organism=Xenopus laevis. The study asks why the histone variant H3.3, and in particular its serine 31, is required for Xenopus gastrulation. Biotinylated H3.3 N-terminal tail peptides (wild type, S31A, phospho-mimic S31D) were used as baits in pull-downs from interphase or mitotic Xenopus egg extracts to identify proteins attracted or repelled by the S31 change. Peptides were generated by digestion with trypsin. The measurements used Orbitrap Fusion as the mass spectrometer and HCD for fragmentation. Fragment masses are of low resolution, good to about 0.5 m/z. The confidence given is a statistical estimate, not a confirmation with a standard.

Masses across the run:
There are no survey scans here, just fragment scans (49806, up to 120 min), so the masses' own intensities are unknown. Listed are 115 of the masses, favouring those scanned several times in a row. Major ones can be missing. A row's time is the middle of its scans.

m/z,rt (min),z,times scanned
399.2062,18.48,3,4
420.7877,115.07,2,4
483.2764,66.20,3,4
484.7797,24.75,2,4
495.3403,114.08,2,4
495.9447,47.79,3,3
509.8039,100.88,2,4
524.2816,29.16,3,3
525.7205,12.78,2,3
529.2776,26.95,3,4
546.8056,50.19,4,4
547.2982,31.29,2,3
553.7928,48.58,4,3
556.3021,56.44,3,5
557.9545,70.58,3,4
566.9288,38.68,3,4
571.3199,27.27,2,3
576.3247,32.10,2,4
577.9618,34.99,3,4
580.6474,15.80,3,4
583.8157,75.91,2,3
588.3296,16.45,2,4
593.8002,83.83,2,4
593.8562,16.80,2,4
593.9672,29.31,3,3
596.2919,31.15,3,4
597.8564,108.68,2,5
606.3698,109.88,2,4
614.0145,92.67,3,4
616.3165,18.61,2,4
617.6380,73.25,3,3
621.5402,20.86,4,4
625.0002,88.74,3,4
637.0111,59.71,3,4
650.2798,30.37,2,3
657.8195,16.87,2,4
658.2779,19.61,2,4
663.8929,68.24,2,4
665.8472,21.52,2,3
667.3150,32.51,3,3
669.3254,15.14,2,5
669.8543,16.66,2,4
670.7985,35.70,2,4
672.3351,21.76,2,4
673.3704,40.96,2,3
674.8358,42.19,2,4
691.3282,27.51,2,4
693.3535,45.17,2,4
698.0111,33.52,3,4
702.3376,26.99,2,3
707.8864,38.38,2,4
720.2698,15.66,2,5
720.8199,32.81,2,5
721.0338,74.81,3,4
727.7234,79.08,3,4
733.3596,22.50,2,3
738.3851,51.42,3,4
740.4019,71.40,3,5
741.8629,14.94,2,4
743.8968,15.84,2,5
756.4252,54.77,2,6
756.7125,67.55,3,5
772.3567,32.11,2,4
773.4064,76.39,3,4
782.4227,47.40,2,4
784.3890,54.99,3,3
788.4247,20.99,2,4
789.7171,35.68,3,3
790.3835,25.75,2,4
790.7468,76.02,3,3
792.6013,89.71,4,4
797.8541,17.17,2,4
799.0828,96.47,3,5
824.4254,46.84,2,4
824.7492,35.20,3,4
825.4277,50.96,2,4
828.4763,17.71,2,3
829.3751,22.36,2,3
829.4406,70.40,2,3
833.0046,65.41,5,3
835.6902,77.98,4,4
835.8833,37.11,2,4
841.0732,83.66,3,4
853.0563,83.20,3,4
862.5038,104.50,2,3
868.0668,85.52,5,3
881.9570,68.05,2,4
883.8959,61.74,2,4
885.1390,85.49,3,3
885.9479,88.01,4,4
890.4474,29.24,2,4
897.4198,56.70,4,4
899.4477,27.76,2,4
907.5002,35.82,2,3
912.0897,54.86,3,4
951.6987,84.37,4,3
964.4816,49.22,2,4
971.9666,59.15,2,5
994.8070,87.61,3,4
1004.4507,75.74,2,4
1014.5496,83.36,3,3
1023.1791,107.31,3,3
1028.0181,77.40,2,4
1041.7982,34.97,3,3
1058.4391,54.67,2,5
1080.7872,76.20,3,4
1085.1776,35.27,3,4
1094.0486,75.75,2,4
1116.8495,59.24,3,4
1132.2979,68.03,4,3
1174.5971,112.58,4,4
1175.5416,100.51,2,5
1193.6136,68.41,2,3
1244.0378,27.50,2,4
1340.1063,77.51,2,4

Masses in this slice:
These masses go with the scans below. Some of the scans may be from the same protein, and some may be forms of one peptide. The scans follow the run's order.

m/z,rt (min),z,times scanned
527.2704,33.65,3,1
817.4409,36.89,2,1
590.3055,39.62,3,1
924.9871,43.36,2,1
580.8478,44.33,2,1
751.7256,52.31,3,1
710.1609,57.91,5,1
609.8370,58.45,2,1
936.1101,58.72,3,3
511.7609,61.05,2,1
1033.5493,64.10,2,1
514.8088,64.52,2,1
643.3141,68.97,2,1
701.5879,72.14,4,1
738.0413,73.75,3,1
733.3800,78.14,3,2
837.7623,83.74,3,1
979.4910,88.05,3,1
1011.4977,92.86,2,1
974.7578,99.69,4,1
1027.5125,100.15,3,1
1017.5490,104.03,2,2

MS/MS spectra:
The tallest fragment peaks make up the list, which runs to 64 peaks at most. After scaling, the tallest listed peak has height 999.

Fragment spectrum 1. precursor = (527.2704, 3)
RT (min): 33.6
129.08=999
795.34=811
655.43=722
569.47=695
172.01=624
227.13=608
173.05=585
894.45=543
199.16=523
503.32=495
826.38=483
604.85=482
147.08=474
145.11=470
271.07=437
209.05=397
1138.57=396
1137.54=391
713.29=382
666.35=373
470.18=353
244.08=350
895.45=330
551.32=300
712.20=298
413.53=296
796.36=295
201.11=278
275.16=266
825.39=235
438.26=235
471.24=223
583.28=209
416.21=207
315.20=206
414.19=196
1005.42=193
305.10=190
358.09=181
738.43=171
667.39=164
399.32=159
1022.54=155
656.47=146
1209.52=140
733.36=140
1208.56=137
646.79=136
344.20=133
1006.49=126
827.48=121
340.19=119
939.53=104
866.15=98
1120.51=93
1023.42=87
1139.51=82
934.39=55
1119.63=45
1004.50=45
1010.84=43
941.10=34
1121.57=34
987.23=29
Peak labels: 147.08 [y1] | 275.16 [y2] | 438.26 [y3] | 551.32 [y4] | 666.35 [y5] | 795.34 [y6] | 894.45 [y7] | 1022.54 [y8] | 1137.54 [y9] | 569.47 [y9²⁺] | 1208.56 [y10] | 604.85 [y10²⁺] | 655.43 [y11²⁺] | 470.18 [y12³⁺] | 733.36 [y13²⁺] | 172.01 [b2] | 271.07 [b3] | 129.08 [y1-H2O] | 1004.50 [y8-H2O] | 1119.63 [y9-H2O] | 1120.51 [y9-NH3] | 646.79 [y11-NH3²⁺ or y11-H2O²⁺] | 667.39 [y5 13C] | 796.36 [y6 13C] | 895.45 [y7 13C] | 1023.42 [y8 13C] | 1121.57 [y9-NH3 13C]
Sequence: NGVTADQVEDLYKK (very strong)
From: Large ribosomal subunit protein uL18A (rpl5-a, P15125)

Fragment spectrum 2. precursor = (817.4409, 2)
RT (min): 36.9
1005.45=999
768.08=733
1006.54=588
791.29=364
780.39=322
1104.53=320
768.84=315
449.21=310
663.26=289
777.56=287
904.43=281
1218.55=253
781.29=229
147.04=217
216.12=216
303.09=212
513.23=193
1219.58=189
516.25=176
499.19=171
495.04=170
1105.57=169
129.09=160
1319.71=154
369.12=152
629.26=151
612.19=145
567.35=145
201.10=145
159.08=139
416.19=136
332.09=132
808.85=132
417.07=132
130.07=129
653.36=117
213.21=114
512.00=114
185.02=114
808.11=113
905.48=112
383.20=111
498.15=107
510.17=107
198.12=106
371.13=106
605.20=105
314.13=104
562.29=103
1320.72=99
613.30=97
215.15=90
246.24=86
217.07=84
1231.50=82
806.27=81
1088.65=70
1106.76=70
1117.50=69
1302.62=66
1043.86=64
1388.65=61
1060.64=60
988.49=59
Peak labels: 147.04 [y1] | 449.21 [y4] | 562.29 [y5] | 663.26 [y6] | 791.29 [y7] | 904.43 [y8] | 1005.45 [y9] | 1104.53 [y10] | 1218.55 [y11] | 1319.71 [y12] | 201.10 [b2] | 416.19 [b4] | 629.26 [b6] | 129.09 [y1-H2O] | 988.49 [y9-NH3] | 1302.62 [y12-NH3] | 513.23 [b5-NH3] | 612.19 [b6-NH3] | 905.48 [y8 13C] | 1006.54 [y9 13C] | 1105.57 [y10 13C] | 1219.58 [y11 13C] | 1320.72 [y12 13C]
Sequence: LSNTNVTLQTINSTK (very strong)
From: Homeotic protein spalt-major (XELAEV_18046188mg, A0A974H0M4)

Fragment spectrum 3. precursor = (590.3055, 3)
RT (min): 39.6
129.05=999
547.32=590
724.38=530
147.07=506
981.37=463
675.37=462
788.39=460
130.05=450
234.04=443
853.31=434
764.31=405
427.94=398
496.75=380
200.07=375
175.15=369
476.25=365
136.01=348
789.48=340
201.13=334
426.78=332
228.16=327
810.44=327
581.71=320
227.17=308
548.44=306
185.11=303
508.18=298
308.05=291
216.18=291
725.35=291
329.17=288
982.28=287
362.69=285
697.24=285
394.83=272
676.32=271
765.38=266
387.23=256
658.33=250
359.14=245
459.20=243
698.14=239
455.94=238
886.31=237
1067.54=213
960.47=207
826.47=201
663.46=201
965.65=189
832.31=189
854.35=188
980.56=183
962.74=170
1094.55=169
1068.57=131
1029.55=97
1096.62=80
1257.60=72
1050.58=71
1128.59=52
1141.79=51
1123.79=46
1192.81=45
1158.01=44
Peak labels: 147.07 [y1] | 234.04 [y2] | 547.32 [y5] | 675.37 [y6] | 788.39 [y7] | 394.83 [y7²⁺] | 459.20 [y8²⁺] | 308.05 [b3] | 508.18 [b5] | 724.38 [b7] | 362.69 [b7²⁺] | 853.31 [b8] | 981.37 [b9] | 1094.55 [b10] | 129.05 [y1-H2O] | 216.18 [y2-H2O] | 329.17 [y3-H2O] | 658.33 [y6-NH3] | 725.35 [b7 13C] | 854.35 [b8 13C] | 982.28 [b9 13C]
Sequence: LGHAETDEQLQSIISK (very strong)
From: LOC100037132 protein (ecpas.L, A2RV60)

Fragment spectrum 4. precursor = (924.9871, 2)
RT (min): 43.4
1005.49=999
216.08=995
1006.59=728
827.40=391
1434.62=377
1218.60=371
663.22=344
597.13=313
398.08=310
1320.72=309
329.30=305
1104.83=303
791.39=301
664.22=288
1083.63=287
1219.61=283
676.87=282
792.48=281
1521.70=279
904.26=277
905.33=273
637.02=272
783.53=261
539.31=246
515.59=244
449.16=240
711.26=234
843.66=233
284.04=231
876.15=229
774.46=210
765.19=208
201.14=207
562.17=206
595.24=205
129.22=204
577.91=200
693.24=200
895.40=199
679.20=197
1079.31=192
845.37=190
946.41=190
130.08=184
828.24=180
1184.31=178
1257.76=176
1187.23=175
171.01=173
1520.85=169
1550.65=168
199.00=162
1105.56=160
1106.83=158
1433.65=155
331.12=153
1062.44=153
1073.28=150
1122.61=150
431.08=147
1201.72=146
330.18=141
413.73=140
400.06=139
Compared with scan 2, the neutral mass is about 215.09 Da heavier. Recurring here: that scan's y4, y5, y6, y7, y8, y9, y10 and y11.
Peak labels: 449.16 [y4] | 562.17 [y5] | 663.22 [y6] | 791.39 [y7] | 904.26 [y8] | 1005.49 [y9] | 1104.83 [y10] | 1218.60 [y11] | 1433.65 [y13] | 1520.85 [y14] | 216.08 [b2] | 329.30 [b3] | 431.08 [y4-H2O] | 199.00 [b2-NH3] | 398.08 [b4-H2O] | 827.40 [b8-NH3] | 828.24 [b8-NH3 13C] | 1006.59 [y9 13C] | 1219.61 [y11 13C]
Sequence: TNLSNTNVTLQTINSTK (very strong)
From: Homeotic protein spalt-major (XELAEV_18046188mg, A0A974H0M4)

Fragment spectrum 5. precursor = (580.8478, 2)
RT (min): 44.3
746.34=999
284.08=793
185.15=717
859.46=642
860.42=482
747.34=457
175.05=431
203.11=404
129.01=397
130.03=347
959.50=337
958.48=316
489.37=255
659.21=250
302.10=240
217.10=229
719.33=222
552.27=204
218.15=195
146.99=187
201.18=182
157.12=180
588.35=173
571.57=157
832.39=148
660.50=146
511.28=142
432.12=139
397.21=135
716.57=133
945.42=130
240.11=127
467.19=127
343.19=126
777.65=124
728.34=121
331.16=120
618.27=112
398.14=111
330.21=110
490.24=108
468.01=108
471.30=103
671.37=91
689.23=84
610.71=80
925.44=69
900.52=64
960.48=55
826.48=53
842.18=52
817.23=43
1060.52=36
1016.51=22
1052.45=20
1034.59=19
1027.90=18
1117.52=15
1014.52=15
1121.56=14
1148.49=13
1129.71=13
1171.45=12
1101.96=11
Peak labels: 146.99 [y1] | 331.16 [y3] | 432.12 [y4] | 489.37 [y5] | 588.35 [y6] | 659.21 [y7] | 330.21 [y7²⁺] | 746.34 [y8] | 859.46 [y9] | 958.48 [y10] | 203.11 [b2] | 302.10 [b3] | 1014.52 [b11] | 129.01 [y1-H2O] | 728.34 [y8-H2O] | 185.15 [b2-H2O] | 284.08 [b3-H2O] | 397.21 [b4-H2O] | 925.44 [b10-H2O] | 175.05 [a2] | 490.24 [y5 13C] | 747.34 [y8 13C]
Sequence: TTVISAVGTIAK (very strong)
From: SAP30-binding protein isoform X1 (sap30bp.S, A0A8J0U2T9)

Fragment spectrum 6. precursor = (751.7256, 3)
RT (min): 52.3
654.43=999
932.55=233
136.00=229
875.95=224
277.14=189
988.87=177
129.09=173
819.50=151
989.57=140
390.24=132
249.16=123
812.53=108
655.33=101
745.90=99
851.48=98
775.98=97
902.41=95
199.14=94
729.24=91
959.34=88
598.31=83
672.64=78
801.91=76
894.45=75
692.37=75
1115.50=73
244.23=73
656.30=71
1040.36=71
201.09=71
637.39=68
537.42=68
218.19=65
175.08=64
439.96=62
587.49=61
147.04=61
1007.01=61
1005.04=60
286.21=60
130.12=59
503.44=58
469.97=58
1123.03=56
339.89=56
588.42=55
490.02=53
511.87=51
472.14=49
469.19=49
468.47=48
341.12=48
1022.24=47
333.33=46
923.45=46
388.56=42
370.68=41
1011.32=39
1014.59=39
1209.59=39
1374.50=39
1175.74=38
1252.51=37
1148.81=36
Peak labels: 175.08 [y1] | 654.43 [y11²⁺] | 775.98 [y14²⁺] | 819.50 [y15²⁺] | 932.55 [y17²⁺] | 988.87 [y18²⁺] | 277.14 [b2] | 390.24 [b3] | 729.24 [b13²⁺] | 286.21 [y2-NH3] | 598.31 [b5-H2O] | 249.16 [a2] | 875.95 [y16²⁺ or b16²⁺] | 745.90 [prec-H2O³⁺] | 136.00 [immonium Y]
Sequence: YLLLLSAGDPREEVHGEAQR (strong)
From: LOC100037132 protein (ecpas.L, A2RV60)

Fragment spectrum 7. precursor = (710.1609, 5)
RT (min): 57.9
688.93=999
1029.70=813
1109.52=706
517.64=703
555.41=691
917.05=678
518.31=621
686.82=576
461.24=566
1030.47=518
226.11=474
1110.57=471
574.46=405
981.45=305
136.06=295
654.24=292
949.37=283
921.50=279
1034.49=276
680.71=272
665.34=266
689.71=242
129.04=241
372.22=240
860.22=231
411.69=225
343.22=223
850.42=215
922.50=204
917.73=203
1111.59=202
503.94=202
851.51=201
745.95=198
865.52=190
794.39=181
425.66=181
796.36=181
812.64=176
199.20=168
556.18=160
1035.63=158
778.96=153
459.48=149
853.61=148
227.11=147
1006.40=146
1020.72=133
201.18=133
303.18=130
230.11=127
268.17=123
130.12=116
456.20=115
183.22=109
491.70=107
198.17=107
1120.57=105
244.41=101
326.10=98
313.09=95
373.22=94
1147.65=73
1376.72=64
Peak labels: 372.22 [y3] | 665.34 [y5] | 794.39 [y6] | 865.52 [y7] | 1109.52 [y9] | 555.41 [y9²⁺] | 917.05 [y15²⁺] | 981.45 [y16²⁺] | 1029.70 [y17²⁺] | 686.82 [y17³⁺] | 226.11 [b2] | 654.24 [b6] | 850.42 [b8] | 425.66 [b8²⁺] | 921.50 [b9] | 461.24 [b9²⁺] | 1034.49 [b10] | 517.64 [b10²⁺] | 1147.65 [b11] | 574.46 [b11²⁺] | 1376.72 [b13] | 688.93 [b13²⁺] | 129.04 [y1-H2O] | 198.17 [a2] | 136.06 [immonium Y] | 922.50 [b9 13C] | 1035.63 [b10 13C] | 1110.57 [y9 13C]
Sequence: KPGYHAPVALLNDIPQSTEQYDPFAEHRPQK (very strong)
From: Splicing factor 3B subunit 1 (sf3b1, O57683)

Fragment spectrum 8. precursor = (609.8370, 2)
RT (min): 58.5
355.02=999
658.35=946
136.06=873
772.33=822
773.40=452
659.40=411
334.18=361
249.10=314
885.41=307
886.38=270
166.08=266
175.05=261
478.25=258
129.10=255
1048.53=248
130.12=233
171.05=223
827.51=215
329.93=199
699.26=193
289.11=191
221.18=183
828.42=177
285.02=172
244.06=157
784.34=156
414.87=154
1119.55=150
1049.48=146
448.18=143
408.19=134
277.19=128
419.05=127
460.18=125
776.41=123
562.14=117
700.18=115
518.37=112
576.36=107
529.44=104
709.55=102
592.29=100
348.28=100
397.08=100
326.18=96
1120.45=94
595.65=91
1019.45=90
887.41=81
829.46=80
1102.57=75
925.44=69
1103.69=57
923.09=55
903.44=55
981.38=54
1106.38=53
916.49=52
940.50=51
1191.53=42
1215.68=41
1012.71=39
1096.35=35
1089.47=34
Peak labels: 175.05 [y1] | 448.18 [y4] | 658.35 [y6] | 329.93 [y6²⁺] | 772.33 [y7] | 885.41 [y8] | 1048.53 [y9] | 1119.55 [y10] | 171.05 [b2] | 334.18 [b3] | 1102.57 [y10-NH3] | 136.06 [immonium Y] | 659.40 [y6 13C] | 773.40 [y7 13C] | 1049.48 [y9 13C] | 1103.69 [y10-NH3 13C] | 1120.45 [y10 13C]
Sequence: VAYINPIAMAR (very strong)
From: Protein FAM133 isoform X1 (fam133b.S, A0A1L8FR23)

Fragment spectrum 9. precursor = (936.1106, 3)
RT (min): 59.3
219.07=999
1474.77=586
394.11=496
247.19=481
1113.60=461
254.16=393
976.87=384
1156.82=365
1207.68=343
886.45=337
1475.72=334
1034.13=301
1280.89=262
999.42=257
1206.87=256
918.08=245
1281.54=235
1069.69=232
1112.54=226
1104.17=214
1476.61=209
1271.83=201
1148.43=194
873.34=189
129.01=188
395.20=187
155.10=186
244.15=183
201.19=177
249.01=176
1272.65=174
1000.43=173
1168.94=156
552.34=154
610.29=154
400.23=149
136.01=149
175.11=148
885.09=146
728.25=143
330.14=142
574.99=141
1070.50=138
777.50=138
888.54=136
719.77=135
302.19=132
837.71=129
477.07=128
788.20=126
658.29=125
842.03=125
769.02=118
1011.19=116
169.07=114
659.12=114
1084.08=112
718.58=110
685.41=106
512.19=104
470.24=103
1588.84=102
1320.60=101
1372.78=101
Peak labels: 175.11 [y1] | 244.15 [y4²⁺] | 1156.82 [y21²⁺] | 219.07 [b4²⁺] | 1113.60 [b10] | 1104.17 [b21²⁺] | 1280.89 [b24²⁺] | 470.24 [y4-NH3] | 136.01 [immonium Y]
Sequence: YEGSGTELEFPSVEDDGTHGVLQLAR (strong)
From: Proline-, glutamic acid- and leucine-rich protein 1 (pelp1, Q58HI1)

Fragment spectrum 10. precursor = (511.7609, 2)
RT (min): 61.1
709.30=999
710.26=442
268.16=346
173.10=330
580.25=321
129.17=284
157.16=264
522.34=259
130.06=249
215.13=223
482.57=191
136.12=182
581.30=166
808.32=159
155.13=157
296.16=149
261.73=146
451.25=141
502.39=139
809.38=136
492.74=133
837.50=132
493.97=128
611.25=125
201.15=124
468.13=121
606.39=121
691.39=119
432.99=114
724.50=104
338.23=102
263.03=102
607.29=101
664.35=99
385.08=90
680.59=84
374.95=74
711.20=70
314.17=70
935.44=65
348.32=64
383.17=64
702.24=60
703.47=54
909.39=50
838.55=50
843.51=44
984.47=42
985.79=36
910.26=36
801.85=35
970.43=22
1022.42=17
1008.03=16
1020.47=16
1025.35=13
Peak labels: 338.23 [y2] | 451.25 [y3] | 580.25 [y4] | 709.30 [y5] | 808.32 [y6] | 909.39 [y7] | 215.13 [b2] | 314.17 [b3] | 157.16 [y1-H2O] | 691.39 [y5-H2O] | 296.16 [b3-H2O] | 136.12 [immonium Y] | 710.26 [y5 13C] | 910.26 [y7 13C]
Sequence: [Acetyl]-ATVEELYR (very strong)
From: Apoptosis inhibitor 5-A (api5-a, Q6DDM4)

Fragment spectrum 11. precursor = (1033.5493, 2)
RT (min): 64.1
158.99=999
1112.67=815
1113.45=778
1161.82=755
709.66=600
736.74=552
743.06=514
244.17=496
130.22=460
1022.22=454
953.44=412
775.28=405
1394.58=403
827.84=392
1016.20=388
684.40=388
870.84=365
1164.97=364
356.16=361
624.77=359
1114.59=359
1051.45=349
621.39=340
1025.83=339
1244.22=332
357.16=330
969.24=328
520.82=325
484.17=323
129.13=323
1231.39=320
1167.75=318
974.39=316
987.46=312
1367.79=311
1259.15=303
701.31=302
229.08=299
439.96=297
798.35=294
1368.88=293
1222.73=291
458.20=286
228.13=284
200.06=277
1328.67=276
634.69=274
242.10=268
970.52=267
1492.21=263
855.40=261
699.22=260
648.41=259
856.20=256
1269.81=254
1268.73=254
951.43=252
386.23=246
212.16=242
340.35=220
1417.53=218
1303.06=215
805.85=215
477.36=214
Peak labels: 953.44 [y8] | 1167.75 [y10] | 1268.73 [y11] | 634.69 [y11²⁺] | 1367.79 [y12] | 684.40 [y12²⁺] | 855.40 [y15²⁺] | 244.17 [b2] | 458.20 [b4] | 699.22 [b6] | 798.35 [b7] | 340.35 [b3-NH3] | 1222.73 [a11] | 1269.81 [y11 13C] | 1368.88 [y12 13C]
Sequence: NELTLQVTTLHAALEQER (strong)
From: G kinase-anchoring protein 1-B (gkap1-b, Q8AVX1) (or a close relative)

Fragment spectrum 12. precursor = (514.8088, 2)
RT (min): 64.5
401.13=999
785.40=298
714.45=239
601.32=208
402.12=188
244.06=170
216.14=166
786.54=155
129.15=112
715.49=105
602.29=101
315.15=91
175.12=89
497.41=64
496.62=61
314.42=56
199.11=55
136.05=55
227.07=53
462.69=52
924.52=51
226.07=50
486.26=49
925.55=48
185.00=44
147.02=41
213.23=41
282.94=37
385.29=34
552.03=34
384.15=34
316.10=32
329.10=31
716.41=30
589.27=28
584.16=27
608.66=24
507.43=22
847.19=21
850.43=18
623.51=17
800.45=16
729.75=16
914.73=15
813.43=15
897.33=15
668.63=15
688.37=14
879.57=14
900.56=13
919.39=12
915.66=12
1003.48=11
Peak labels: 175.12 [y1] | 401.13 [y3] | 601.32 [y5] | 714.45 [y6] | 785.40 [y7] | 244.06 [b2] | 315.15 [b3] | 497.41 [y4-NH3] | 226.07 [b2-H2O] | 227.07 [b2-NH3] | 216.14 [a2] | 402.12 [y3 13C] | 602.29 [y5 13C] | 715.49 [y6 13C] | 786.54 [y7 13C]
Sequence: NEALSLLLR (very strong)
From: Glutamine--tRNA ligase (XELAEV_18025932mg, A0A974HMJ7)

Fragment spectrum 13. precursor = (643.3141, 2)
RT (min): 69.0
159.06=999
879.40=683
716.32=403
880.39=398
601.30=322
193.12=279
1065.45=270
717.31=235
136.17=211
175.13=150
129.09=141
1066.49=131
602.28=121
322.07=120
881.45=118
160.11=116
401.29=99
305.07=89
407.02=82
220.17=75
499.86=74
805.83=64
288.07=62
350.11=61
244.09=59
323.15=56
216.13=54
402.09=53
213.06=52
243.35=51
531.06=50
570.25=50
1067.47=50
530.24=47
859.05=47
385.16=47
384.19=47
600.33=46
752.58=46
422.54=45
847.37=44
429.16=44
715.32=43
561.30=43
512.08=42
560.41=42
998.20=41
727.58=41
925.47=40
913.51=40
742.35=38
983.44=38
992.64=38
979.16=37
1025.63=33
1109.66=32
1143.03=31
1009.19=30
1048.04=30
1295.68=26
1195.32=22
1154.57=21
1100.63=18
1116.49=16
Peak labels: 175.13 [y1] | 288.07 [y2] | 401.29 [y3] | 530.24 [y4] | 601.30 [y5] | 716.32 [y6] | 879.40 [y7] | 1065.45 [y8] | 407.02 [b3] | 570.25 [b4] | 384.19 [y3-NH3] | 193.12 [a2] | 159.06 [immonium W] | 602.28 [y5 13C] | 717.31 [y6 13C] | 880.39 [y7 13C] | 1066.49 [y8 13C]
Sequence: GYWYDAEILR (very strong)
From: E3 ubiquitin-protein ligase UHRF1 (uhrf1, B6CHA3)

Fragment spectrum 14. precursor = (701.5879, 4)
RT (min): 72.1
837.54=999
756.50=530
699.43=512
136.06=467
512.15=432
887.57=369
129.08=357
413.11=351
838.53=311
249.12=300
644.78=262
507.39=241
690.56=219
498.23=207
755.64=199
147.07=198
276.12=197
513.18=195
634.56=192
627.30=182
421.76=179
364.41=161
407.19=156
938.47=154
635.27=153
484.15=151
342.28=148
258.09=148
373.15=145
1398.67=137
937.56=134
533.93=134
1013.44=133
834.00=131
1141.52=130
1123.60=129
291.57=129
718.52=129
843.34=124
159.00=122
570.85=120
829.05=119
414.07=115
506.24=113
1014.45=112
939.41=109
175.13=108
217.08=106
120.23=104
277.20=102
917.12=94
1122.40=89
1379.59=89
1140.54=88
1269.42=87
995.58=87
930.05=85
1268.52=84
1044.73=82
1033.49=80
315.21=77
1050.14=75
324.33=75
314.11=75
Peak labels: 147.07 [y1] | 276.12 [y2] | 407.19 [y3] | 506.24 [y4] | 635.27 [y5] | 938.47 [y7] | 1140.54 [y9] | 570.85 [y9²⁺] | 1268.52 [y10] | 699.43 [y11²⁺] | 837.54 [y13²⁺] | 937.56 [y15²⁺] | 413.11 [b4] | 512.15 [b5] | 843.34 [b8] | 129.08 [y1-H2O] | 258.09 [y2-H2O] | 1122.40 [y9-H2O] | 1379.59 [y11-H2O] | 1013.44 [b10-H2O] | 314.11 [a3] | 136.06 [immonium Y] | 414.07 [b4 13C] | 513.18 [b5 13C] | 939.41 [y7 13C]
Sequence: GFHAVPFSSTVYIEQSDFREVMEK (very strong)
From: a variant or close relative of Glutamine--tRNA ligase (XELAEV_18025932mg, A0A974HMJ7)

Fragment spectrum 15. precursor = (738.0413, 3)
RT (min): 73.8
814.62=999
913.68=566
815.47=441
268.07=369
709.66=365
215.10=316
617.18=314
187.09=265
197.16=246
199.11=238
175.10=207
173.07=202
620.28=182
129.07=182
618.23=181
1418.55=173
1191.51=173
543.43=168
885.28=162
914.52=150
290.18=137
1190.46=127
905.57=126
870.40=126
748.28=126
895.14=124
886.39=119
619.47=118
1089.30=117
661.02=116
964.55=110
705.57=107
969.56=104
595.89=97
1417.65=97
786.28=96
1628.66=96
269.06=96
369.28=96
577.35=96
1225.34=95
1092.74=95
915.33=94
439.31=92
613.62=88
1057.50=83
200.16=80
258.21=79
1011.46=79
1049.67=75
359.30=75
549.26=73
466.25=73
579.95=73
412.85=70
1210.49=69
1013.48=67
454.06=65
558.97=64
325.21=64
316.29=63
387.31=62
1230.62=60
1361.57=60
Peak labels: 175.10 [y1] | 290.18 [y2] | 617.18 [y5] | 748.28 [y6] | 885.28 [y7] | 1089.30 [y9] | 1190.46 [y10] | 595.89 [y10²⁺] | 1417.65 [y13] | 709.66 [y13²⁺] | 814.62 [y15²⁺] | 543.43 [y15³⁺] | 913.68 [y17²⁺] | 215.10 [b2] | 387.31 [b4] | 197.16 [b2-H2O] | 268.07 [b3-H2O] | 466.25 [b5-H2O] | 187.09 [a2] | 258.21 [a3] | 886.39 [y7 13C]
Sequence: LTATPTPLGGLTGFHMPTEDR (very strong)
From: Splicing factor 3B subunit 1 (sf3b1, O57683)

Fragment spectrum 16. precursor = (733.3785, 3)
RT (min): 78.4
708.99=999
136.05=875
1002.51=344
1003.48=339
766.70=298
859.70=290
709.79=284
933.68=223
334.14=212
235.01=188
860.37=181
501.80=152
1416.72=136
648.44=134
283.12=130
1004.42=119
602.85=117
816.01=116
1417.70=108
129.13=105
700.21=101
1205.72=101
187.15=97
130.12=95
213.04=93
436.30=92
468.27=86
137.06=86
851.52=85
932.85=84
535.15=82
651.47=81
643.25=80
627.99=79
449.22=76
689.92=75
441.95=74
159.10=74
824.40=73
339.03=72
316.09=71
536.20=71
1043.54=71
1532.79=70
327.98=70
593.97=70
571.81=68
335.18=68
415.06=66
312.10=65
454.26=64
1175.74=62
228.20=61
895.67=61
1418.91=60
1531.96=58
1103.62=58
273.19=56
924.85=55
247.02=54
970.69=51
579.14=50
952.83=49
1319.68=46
Peak labels: 436.30 [y3] | 535.15 [y4] | 648.44 [y5] | 1002.51 [y8] | 501.80 [y8²⁺] | 1103.62 [y9] | 602.85 [y10²⁺] | 1319.68 [y11] | 1416.72 [y12] | 708.99 [y12²⁺] | 1531.96 [y13] | 816.01 [y14²⁺] | 859.70 [y15²⁺] | 932.85 [y16²⁺] | 334.14 [b3] | 593.97 [y10-H2O²⁺] | 651.47 [y11-H2O²⁺] | 316.09 [b3-H2O] | 1532.79 [b14-H2O] | 766.70 [y13²⁺ or b14-H2O²⁺] | 136.05 [immonium Y] | 1417.70 [y12 13C]
Sequence: LGYFSVDPDTTPEKIVFNR (very strong)
From: a variant or close relative of Glutamine--tRNA ligase (XELAEV_18025932mg, A0A974HMJ7)

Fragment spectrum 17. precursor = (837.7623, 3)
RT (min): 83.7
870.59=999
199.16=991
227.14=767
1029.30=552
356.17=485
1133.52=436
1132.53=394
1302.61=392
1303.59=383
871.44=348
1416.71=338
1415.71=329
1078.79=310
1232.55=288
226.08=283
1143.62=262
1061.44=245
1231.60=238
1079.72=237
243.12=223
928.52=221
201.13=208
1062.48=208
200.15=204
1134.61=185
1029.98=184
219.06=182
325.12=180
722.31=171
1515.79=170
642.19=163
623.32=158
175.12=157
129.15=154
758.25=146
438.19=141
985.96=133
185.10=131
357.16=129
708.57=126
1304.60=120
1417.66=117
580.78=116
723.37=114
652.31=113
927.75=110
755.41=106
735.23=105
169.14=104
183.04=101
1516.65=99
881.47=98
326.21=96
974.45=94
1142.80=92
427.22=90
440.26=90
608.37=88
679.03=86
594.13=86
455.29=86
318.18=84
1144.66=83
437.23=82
Peak labels: 175.12 [y1] | 437.23 [y3] | 219.06 [y3²⁺] | 623.32 [y5] | 722.31 [y6] | 974.45 [y8] | 1061.44 [y9] | 1132.53 [y10] | 1231.60 [y11] | 1302.61 [y12] | 652.31 [y12²⁺] | 1415.71 [y13] | 708.57 [y13²⁺] | 758.25 [y14²⁺] | 870.59 [y16²⁺] | 580.78 [y16³⁺] | 985.96 [y18²⁺] | 1029.30 [y19²⁺] | 1078.79 [y20²⁺] | 227.14 [b2] | 356.17 [b3] | 455.29 [b4] | 199.16 [a2] | 427.22 [a4] | 357.16 [b3 13C] | 1062.48 [y9 13C] | 1303.59 [y12 13C] | 1416.71 [y13 13C]
Sequence: LLEVSDDPQVLAVASHDVGEYVR (very strong)
From: a variant or close relative of V-type proton ATPase subunit H (atp6v1h.L, Q5BIX5)

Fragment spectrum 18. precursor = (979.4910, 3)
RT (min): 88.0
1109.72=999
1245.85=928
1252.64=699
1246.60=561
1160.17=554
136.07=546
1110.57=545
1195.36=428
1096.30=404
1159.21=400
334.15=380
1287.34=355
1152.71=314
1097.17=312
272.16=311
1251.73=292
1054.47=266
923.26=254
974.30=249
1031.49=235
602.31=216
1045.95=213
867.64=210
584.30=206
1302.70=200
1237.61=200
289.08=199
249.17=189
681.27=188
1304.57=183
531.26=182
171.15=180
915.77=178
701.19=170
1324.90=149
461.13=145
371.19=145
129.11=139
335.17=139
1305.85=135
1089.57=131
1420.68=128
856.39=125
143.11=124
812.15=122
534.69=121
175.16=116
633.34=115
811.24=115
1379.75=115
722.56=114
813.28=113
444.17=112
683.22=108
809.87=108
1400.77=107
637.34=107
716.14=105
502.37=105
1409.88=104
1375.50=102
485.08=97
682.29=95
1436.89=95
Peak labels: 175.16 [y1] | 272.16 [y2] | 371.19 [y3] | 584.30 [y5] | 681.27 [y6] | 1054.47 [y9] | 1304.57 [y11] | 809.87 [y14²⁺] | 1045.95 [y18²⁺] | 1096.30 [y19²⁺] | 1152.71 [y20²⁺] | 1245.85 [y22²⁺] | 171.15 [b2] | 334.15 [b3] | 633.34 [b6] | 143.11 [a2] | 136.07 [immonium Y] | 682.29 [y6 13C]
Sequence: AVYLGELTNDQDVVDHIMNQPNVVPR (very strong)
From: UDP-glucose ceramide glucosyltransferase-like 1 (uggt1.L, A0A1L8GB77)

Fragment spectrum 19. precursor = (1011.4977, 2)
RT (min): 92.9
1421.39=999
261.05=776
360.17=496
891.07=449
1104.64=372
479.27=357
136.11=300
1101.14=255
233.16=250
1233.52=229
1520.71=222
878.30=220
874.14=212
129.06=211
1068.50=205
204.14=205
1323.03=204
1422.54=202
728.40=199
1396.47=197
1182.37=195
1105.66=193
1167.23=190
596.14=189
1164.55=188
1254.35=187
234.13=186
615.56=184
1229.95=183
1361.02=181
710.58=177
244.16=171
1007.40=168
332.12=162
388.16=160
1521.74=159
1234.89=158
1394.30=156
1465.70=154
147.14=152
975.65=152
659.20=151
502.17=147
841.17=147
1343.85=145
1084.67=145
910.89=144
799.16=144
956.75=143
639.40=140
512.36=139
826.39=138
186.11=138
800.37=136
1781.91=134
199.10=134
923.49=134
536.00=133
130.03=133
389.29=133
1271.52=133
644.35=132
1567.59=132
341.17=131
Peak labels: 147.14 [y1] | 204.14 [y2] | 332.12 [y4] | 479.27 [y5] | 826.39 [y8] | 1104.64 [y10] | 1233.52 [y11] | 1520.71 [y14] | 891.07 [y16²⁺] | 129.06 [b2] | 502.17 [b5] | 186.11 [y2-H2O] | 923.49 [y9-H2O] | 136.11 [immonium Y] | 1105.66 [y10 13C] | 1521.74 [y14 13C]
Sequence: GAIPYVTSEYDFTVFGAGK (very strong)
From: Polynucleotide 5'-hydroxyl-kinase NOL9 (nol9.L, A0A974CGE4)

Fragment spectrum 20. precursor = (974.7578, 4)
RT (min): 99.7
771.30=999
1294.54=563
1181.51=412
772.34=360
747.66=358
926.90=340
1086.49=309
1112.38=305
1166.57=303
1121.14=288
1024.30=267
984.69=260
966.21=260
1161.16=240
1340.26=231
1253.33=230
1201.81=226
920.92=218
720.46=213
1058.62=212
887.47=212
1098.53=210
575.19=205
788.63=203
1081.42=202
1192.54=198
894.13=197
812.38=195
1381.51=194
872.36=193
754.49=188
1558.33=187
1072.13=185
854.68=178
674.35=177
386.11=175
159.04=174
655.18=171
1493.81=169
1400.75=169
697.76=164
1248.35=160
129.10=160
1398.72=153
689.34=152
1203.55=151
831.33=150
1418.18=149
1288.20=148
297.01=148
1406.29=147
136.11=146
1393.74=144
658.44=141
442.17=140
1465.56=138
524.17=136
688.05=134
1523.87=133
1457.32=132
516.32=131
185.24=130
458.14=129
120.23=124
Peak labels: 516.32 [y4] | 674.35 [y6] | 771.30 [y7] | 1086.49 [y10] | 1400.75 [y13] | 1201.81 [y23²⁺] | 1081.42 [b9] | 697.76 [b12²⁺] | 1493.81 [b13] | 747.66 [b13²⁺] | 926.90 [b17²⁺] | 1248.35 [b23²⁺] | 1181.51 [y11-H2O] | 1398.72 [y27-H2O²⁺] | 386.11 [y3-NH3 or y7²⁺] | 966.21 [y18²⁺ or b8] | 1465.56 [y28²⁺ or a13] | 772.34 [y7 13C]
Sequence: LFLHKTPEDPSEVPGGFLSDLNTNSLTTIPSALVER as its M+1 isotope (moderate)
From: Glutamine--tRNA ligase (XELAEV_18025932mg, A0A974HMJ7), if the peptide is right

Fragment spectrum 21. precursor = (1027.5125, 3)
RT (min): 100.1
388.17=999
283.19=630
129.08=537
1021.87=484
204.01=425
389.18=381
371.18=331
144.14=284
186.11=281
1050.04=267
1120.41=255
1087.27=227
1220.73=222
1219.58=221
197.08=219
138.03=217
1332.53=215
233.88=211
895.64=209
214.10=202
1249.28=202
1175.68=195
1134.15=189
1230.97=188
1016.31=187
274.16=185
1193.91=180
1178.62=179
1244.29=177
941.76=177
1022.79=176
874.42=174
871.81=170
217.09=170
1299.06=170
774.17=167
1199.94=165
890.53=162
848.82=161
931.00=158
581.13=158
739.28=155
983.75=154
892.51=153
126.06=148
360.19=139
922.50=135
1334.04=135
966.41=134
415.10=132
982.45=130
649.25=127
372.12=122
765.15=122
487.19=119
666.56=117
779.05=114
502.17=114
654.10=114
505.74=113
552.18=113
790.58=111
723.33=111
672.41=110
Peak labels: 502.17 [y4] | 649.25 [y5] | 890.53 [y7] | 1120.41 [y9] | 1219.58 [y10] | 1332.53 [y11] | 1299.06 [y21²⁺] | 371.18 [b3] | 129.08 [y1-H2O] | 581.13 [b5-NH3] | 966.41 [b8-NH3] | 922.50 [b15-H2O²⁺] | 214.10 [a2] | 1021.87 [prec-H2O³⁺]
Sequence: QLENLEQQKYDDEDIVDDIKFLLEK (strong)
From: V-type proton ATPase subunit H (atp6v1h.L, Q5BIX5)

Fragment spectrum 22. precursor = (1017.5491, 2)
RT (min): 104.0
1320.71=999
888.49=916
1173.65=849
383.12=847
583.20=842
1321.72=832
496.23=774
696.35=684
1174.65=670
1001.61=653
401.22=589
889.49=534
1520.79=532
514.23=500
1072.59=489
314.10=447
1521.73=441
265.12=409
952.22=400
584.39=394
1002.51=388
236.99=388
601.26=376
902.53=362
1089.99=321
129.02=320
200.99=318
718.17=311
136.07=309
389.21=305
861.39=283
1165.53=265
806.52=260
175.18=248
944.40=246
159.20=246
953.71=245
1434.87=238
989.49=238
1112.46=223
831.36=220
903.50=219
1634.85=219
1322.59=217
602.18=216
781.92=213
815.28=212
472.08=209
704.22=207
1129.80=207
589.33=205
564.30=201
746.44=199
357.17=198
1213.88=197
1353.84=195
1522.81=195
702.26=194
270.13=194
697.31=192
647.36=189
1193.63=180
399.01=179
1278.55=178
Peak labels: 175.18 [y1] | 831.36 [y7] | 888.49 [y8] | 1001.61 [y9] | 1072.59 [y10] | 1173.65 [y11] | 1320.71 [y12] | 1520.79 [y14] | 314.10 [b3] | 401.22 [b4] | 514.23 [b5] | 601.26 [b6] | 861.39 [b8] | 357.17 [y3-NH3] | 383.12 [b4-H2O] | 496.23 [b5-H2O] | 583.20 [b6-H2O] | 696.35 [b7-H2O] | 944.40 [b9-H2O] | 584.39 [b6-H2O 13C] | 697.31 [b7-H2O 13C] | 889.49 [y8 13C] | 1002.51 [y9 13C] | 1174.65 [y11 13C] | 1321.72 [y12 13C] | 1521.73 [y14 13C]
Sequence: [Acetyl]-AAESLSLFTAIGLSEQKAR (very strong)
From: Glutamine--tRNA ligase (XELAEV_18025932mg, A0A974HMJ7)

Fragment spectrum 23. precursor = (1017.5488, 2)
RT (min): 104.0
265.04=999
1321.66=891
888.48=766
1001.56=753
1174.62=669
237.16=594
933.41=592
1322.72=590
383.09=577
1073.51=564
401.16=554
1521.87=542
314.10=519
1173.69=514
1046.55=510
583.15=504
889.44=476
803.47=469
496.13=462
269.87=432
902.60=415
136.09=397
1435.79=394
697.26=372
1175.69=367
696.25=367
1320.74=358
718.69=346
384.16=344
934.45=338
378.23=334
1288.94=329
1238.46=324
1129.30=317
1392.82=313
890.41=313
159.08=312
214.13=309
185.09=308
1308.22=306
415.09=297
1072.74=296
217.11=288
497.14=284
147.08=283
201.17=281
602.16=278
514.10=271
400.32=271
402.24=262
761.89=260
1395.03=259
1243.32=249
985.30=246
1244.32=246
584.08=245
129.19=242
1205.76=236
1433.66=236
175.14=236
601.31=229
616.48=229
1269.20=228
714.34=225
Same precursor as scan 22 and at about the same time. Recurring here: scan 22's b5, b6, y1, y8, y9, y10, y11 and y12.
Peak labels: 175.14 [y1] | 888.48 [y8] | 1001.56 [y9] | 1072.74 [y10] | 1173.69 [y11] | 1320.74 [y12] | 1433.66 [y13] | 185.09 [b2] | 314.10 [b3] | 401.16 [b4] | 514.10 [b5] | 601.31 [b6] | 714.34 [b7] | 383.09 [b4-H2O] | 696.25 [b7-H2O] | 889.44 [y8 13C]
Sequence: [Acetyl]-AAESLSLFTAIGLSEQKAR (very strong)
From: Glutamine--tRNA ligase (XELAEV_18025932mg, A0A974HMJ7)

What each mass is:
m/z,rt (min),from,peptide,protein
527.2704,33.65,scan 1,NGVTADQVEDLYKK,rpl5-a
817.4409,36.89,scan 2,LSNTNVTLQTINSTK,Homeotic protein spalt-major (A0A974H0M4)
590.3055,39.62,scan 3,LGHAETDEQLQSIISK,ecpas.L
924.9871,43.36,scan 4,TNLSNTNVTLQTINSTK,Homeotic protein spalt-major (A0A974H0M4)
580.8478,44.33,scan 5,TTVISAVGTIAK,sap30bp.S
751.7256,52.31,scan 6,YLLLLSAGDPREEVHGEAQR,ecpas.L
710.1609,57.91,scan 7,KPGYHAPVALLNDIPQSTEQYDPFAEHRPQK,sf3b1
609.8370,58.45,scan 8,VAYINPIAMAR,fam133b.S
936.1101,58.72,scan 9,YEGSGTELEFPSVEDDGTHGVLQLAR,pelp1
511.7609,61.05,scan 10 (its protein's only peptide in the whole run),[Acetyl]-ATVEELYR,api5-a (rests on one peptide)
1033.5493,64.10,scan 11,NELTLQVTTLHAALEQER,gkap1-b (or a close relative)
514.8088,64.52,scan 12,NEALSLLLR,Glutamine--tRNA ligase (A0A974HMJ7)
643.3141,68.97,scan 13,GYWYDAEILR,uhrf1
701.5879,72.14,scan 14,GFHAVPFSSTVYIEQSDFREVMEK,a variant or close relative of Glutamine--tRNA ligase (A0A974HMJ7)
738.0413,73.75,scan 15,LTATPTPLGGLTGFHMPTEDR,sf3b1
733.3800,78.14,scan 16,LGYFSVDPDTTPEKIVFNR,a variant or close relative of Glutamine--tRNA ligase (A0A974HMJ7)
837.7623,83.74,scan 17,LLEVSDDPQVLAVASHDVGEYVR,a variant or close relative of atp6v1h.L
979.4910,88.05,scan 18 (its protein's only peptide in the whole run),AVYLGELTNDQDVVDHIMNQPNVVPR,uggt1.L (rests on one peptide)
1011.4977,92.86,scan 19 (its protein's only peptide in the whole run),GAIPYVTSEYDFTVFGAGK,nol9.L (rests on one peptide)
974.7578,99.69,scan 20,LFLHKTPEDPSEVPGGFLSDLNTNSLTTIPSALVER as its M+1 isotope (uncertain),"Glutamine--tRNA ligase (A0A974HMJ7), if the peptide is right"
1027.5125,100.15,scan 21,QLENLEQQKYDDEDIVDDIKFLLEK,atp6v1h.L
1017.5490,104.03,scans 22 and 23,[Acetyl]-AAESLSLFTAIGLSEQKAR,Glutamine--tRNA ligase (A0A974HMJ7)

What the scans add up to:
- Scans 2 and 4: 2 peptides of Homeotic protein spalt-major (XELAEV_18046188mg, A0A974H0M4). These scans cover residues 162-178 of its 1077 residues.
- Scans 3 and 6: 2 peptides of LOC100037132 protein (ecpas.L, A2RV60). These scans cover residues 25-40 and 518-537 of its 1851 residues.
- Scans 7 and 15: 2 peptides of Splicing factor 3B subunit 1 (sf3b1, O57683). These scans cover residues 79-109 and 434-454 of its 1307 residues.
- Scans 12, 14, 16, 22 and 23: 4 peptides of Glutamine--tRNA ligase (XELAEV_18025932mg, A0A974HMJ7) or of its close relatives. Scan 20 may belong here too.
- Scans 17 and 21: 2 peptides of V-type proton ATPase subunit H (atp6v1h.L, Q5BIX5) or of its close relatives.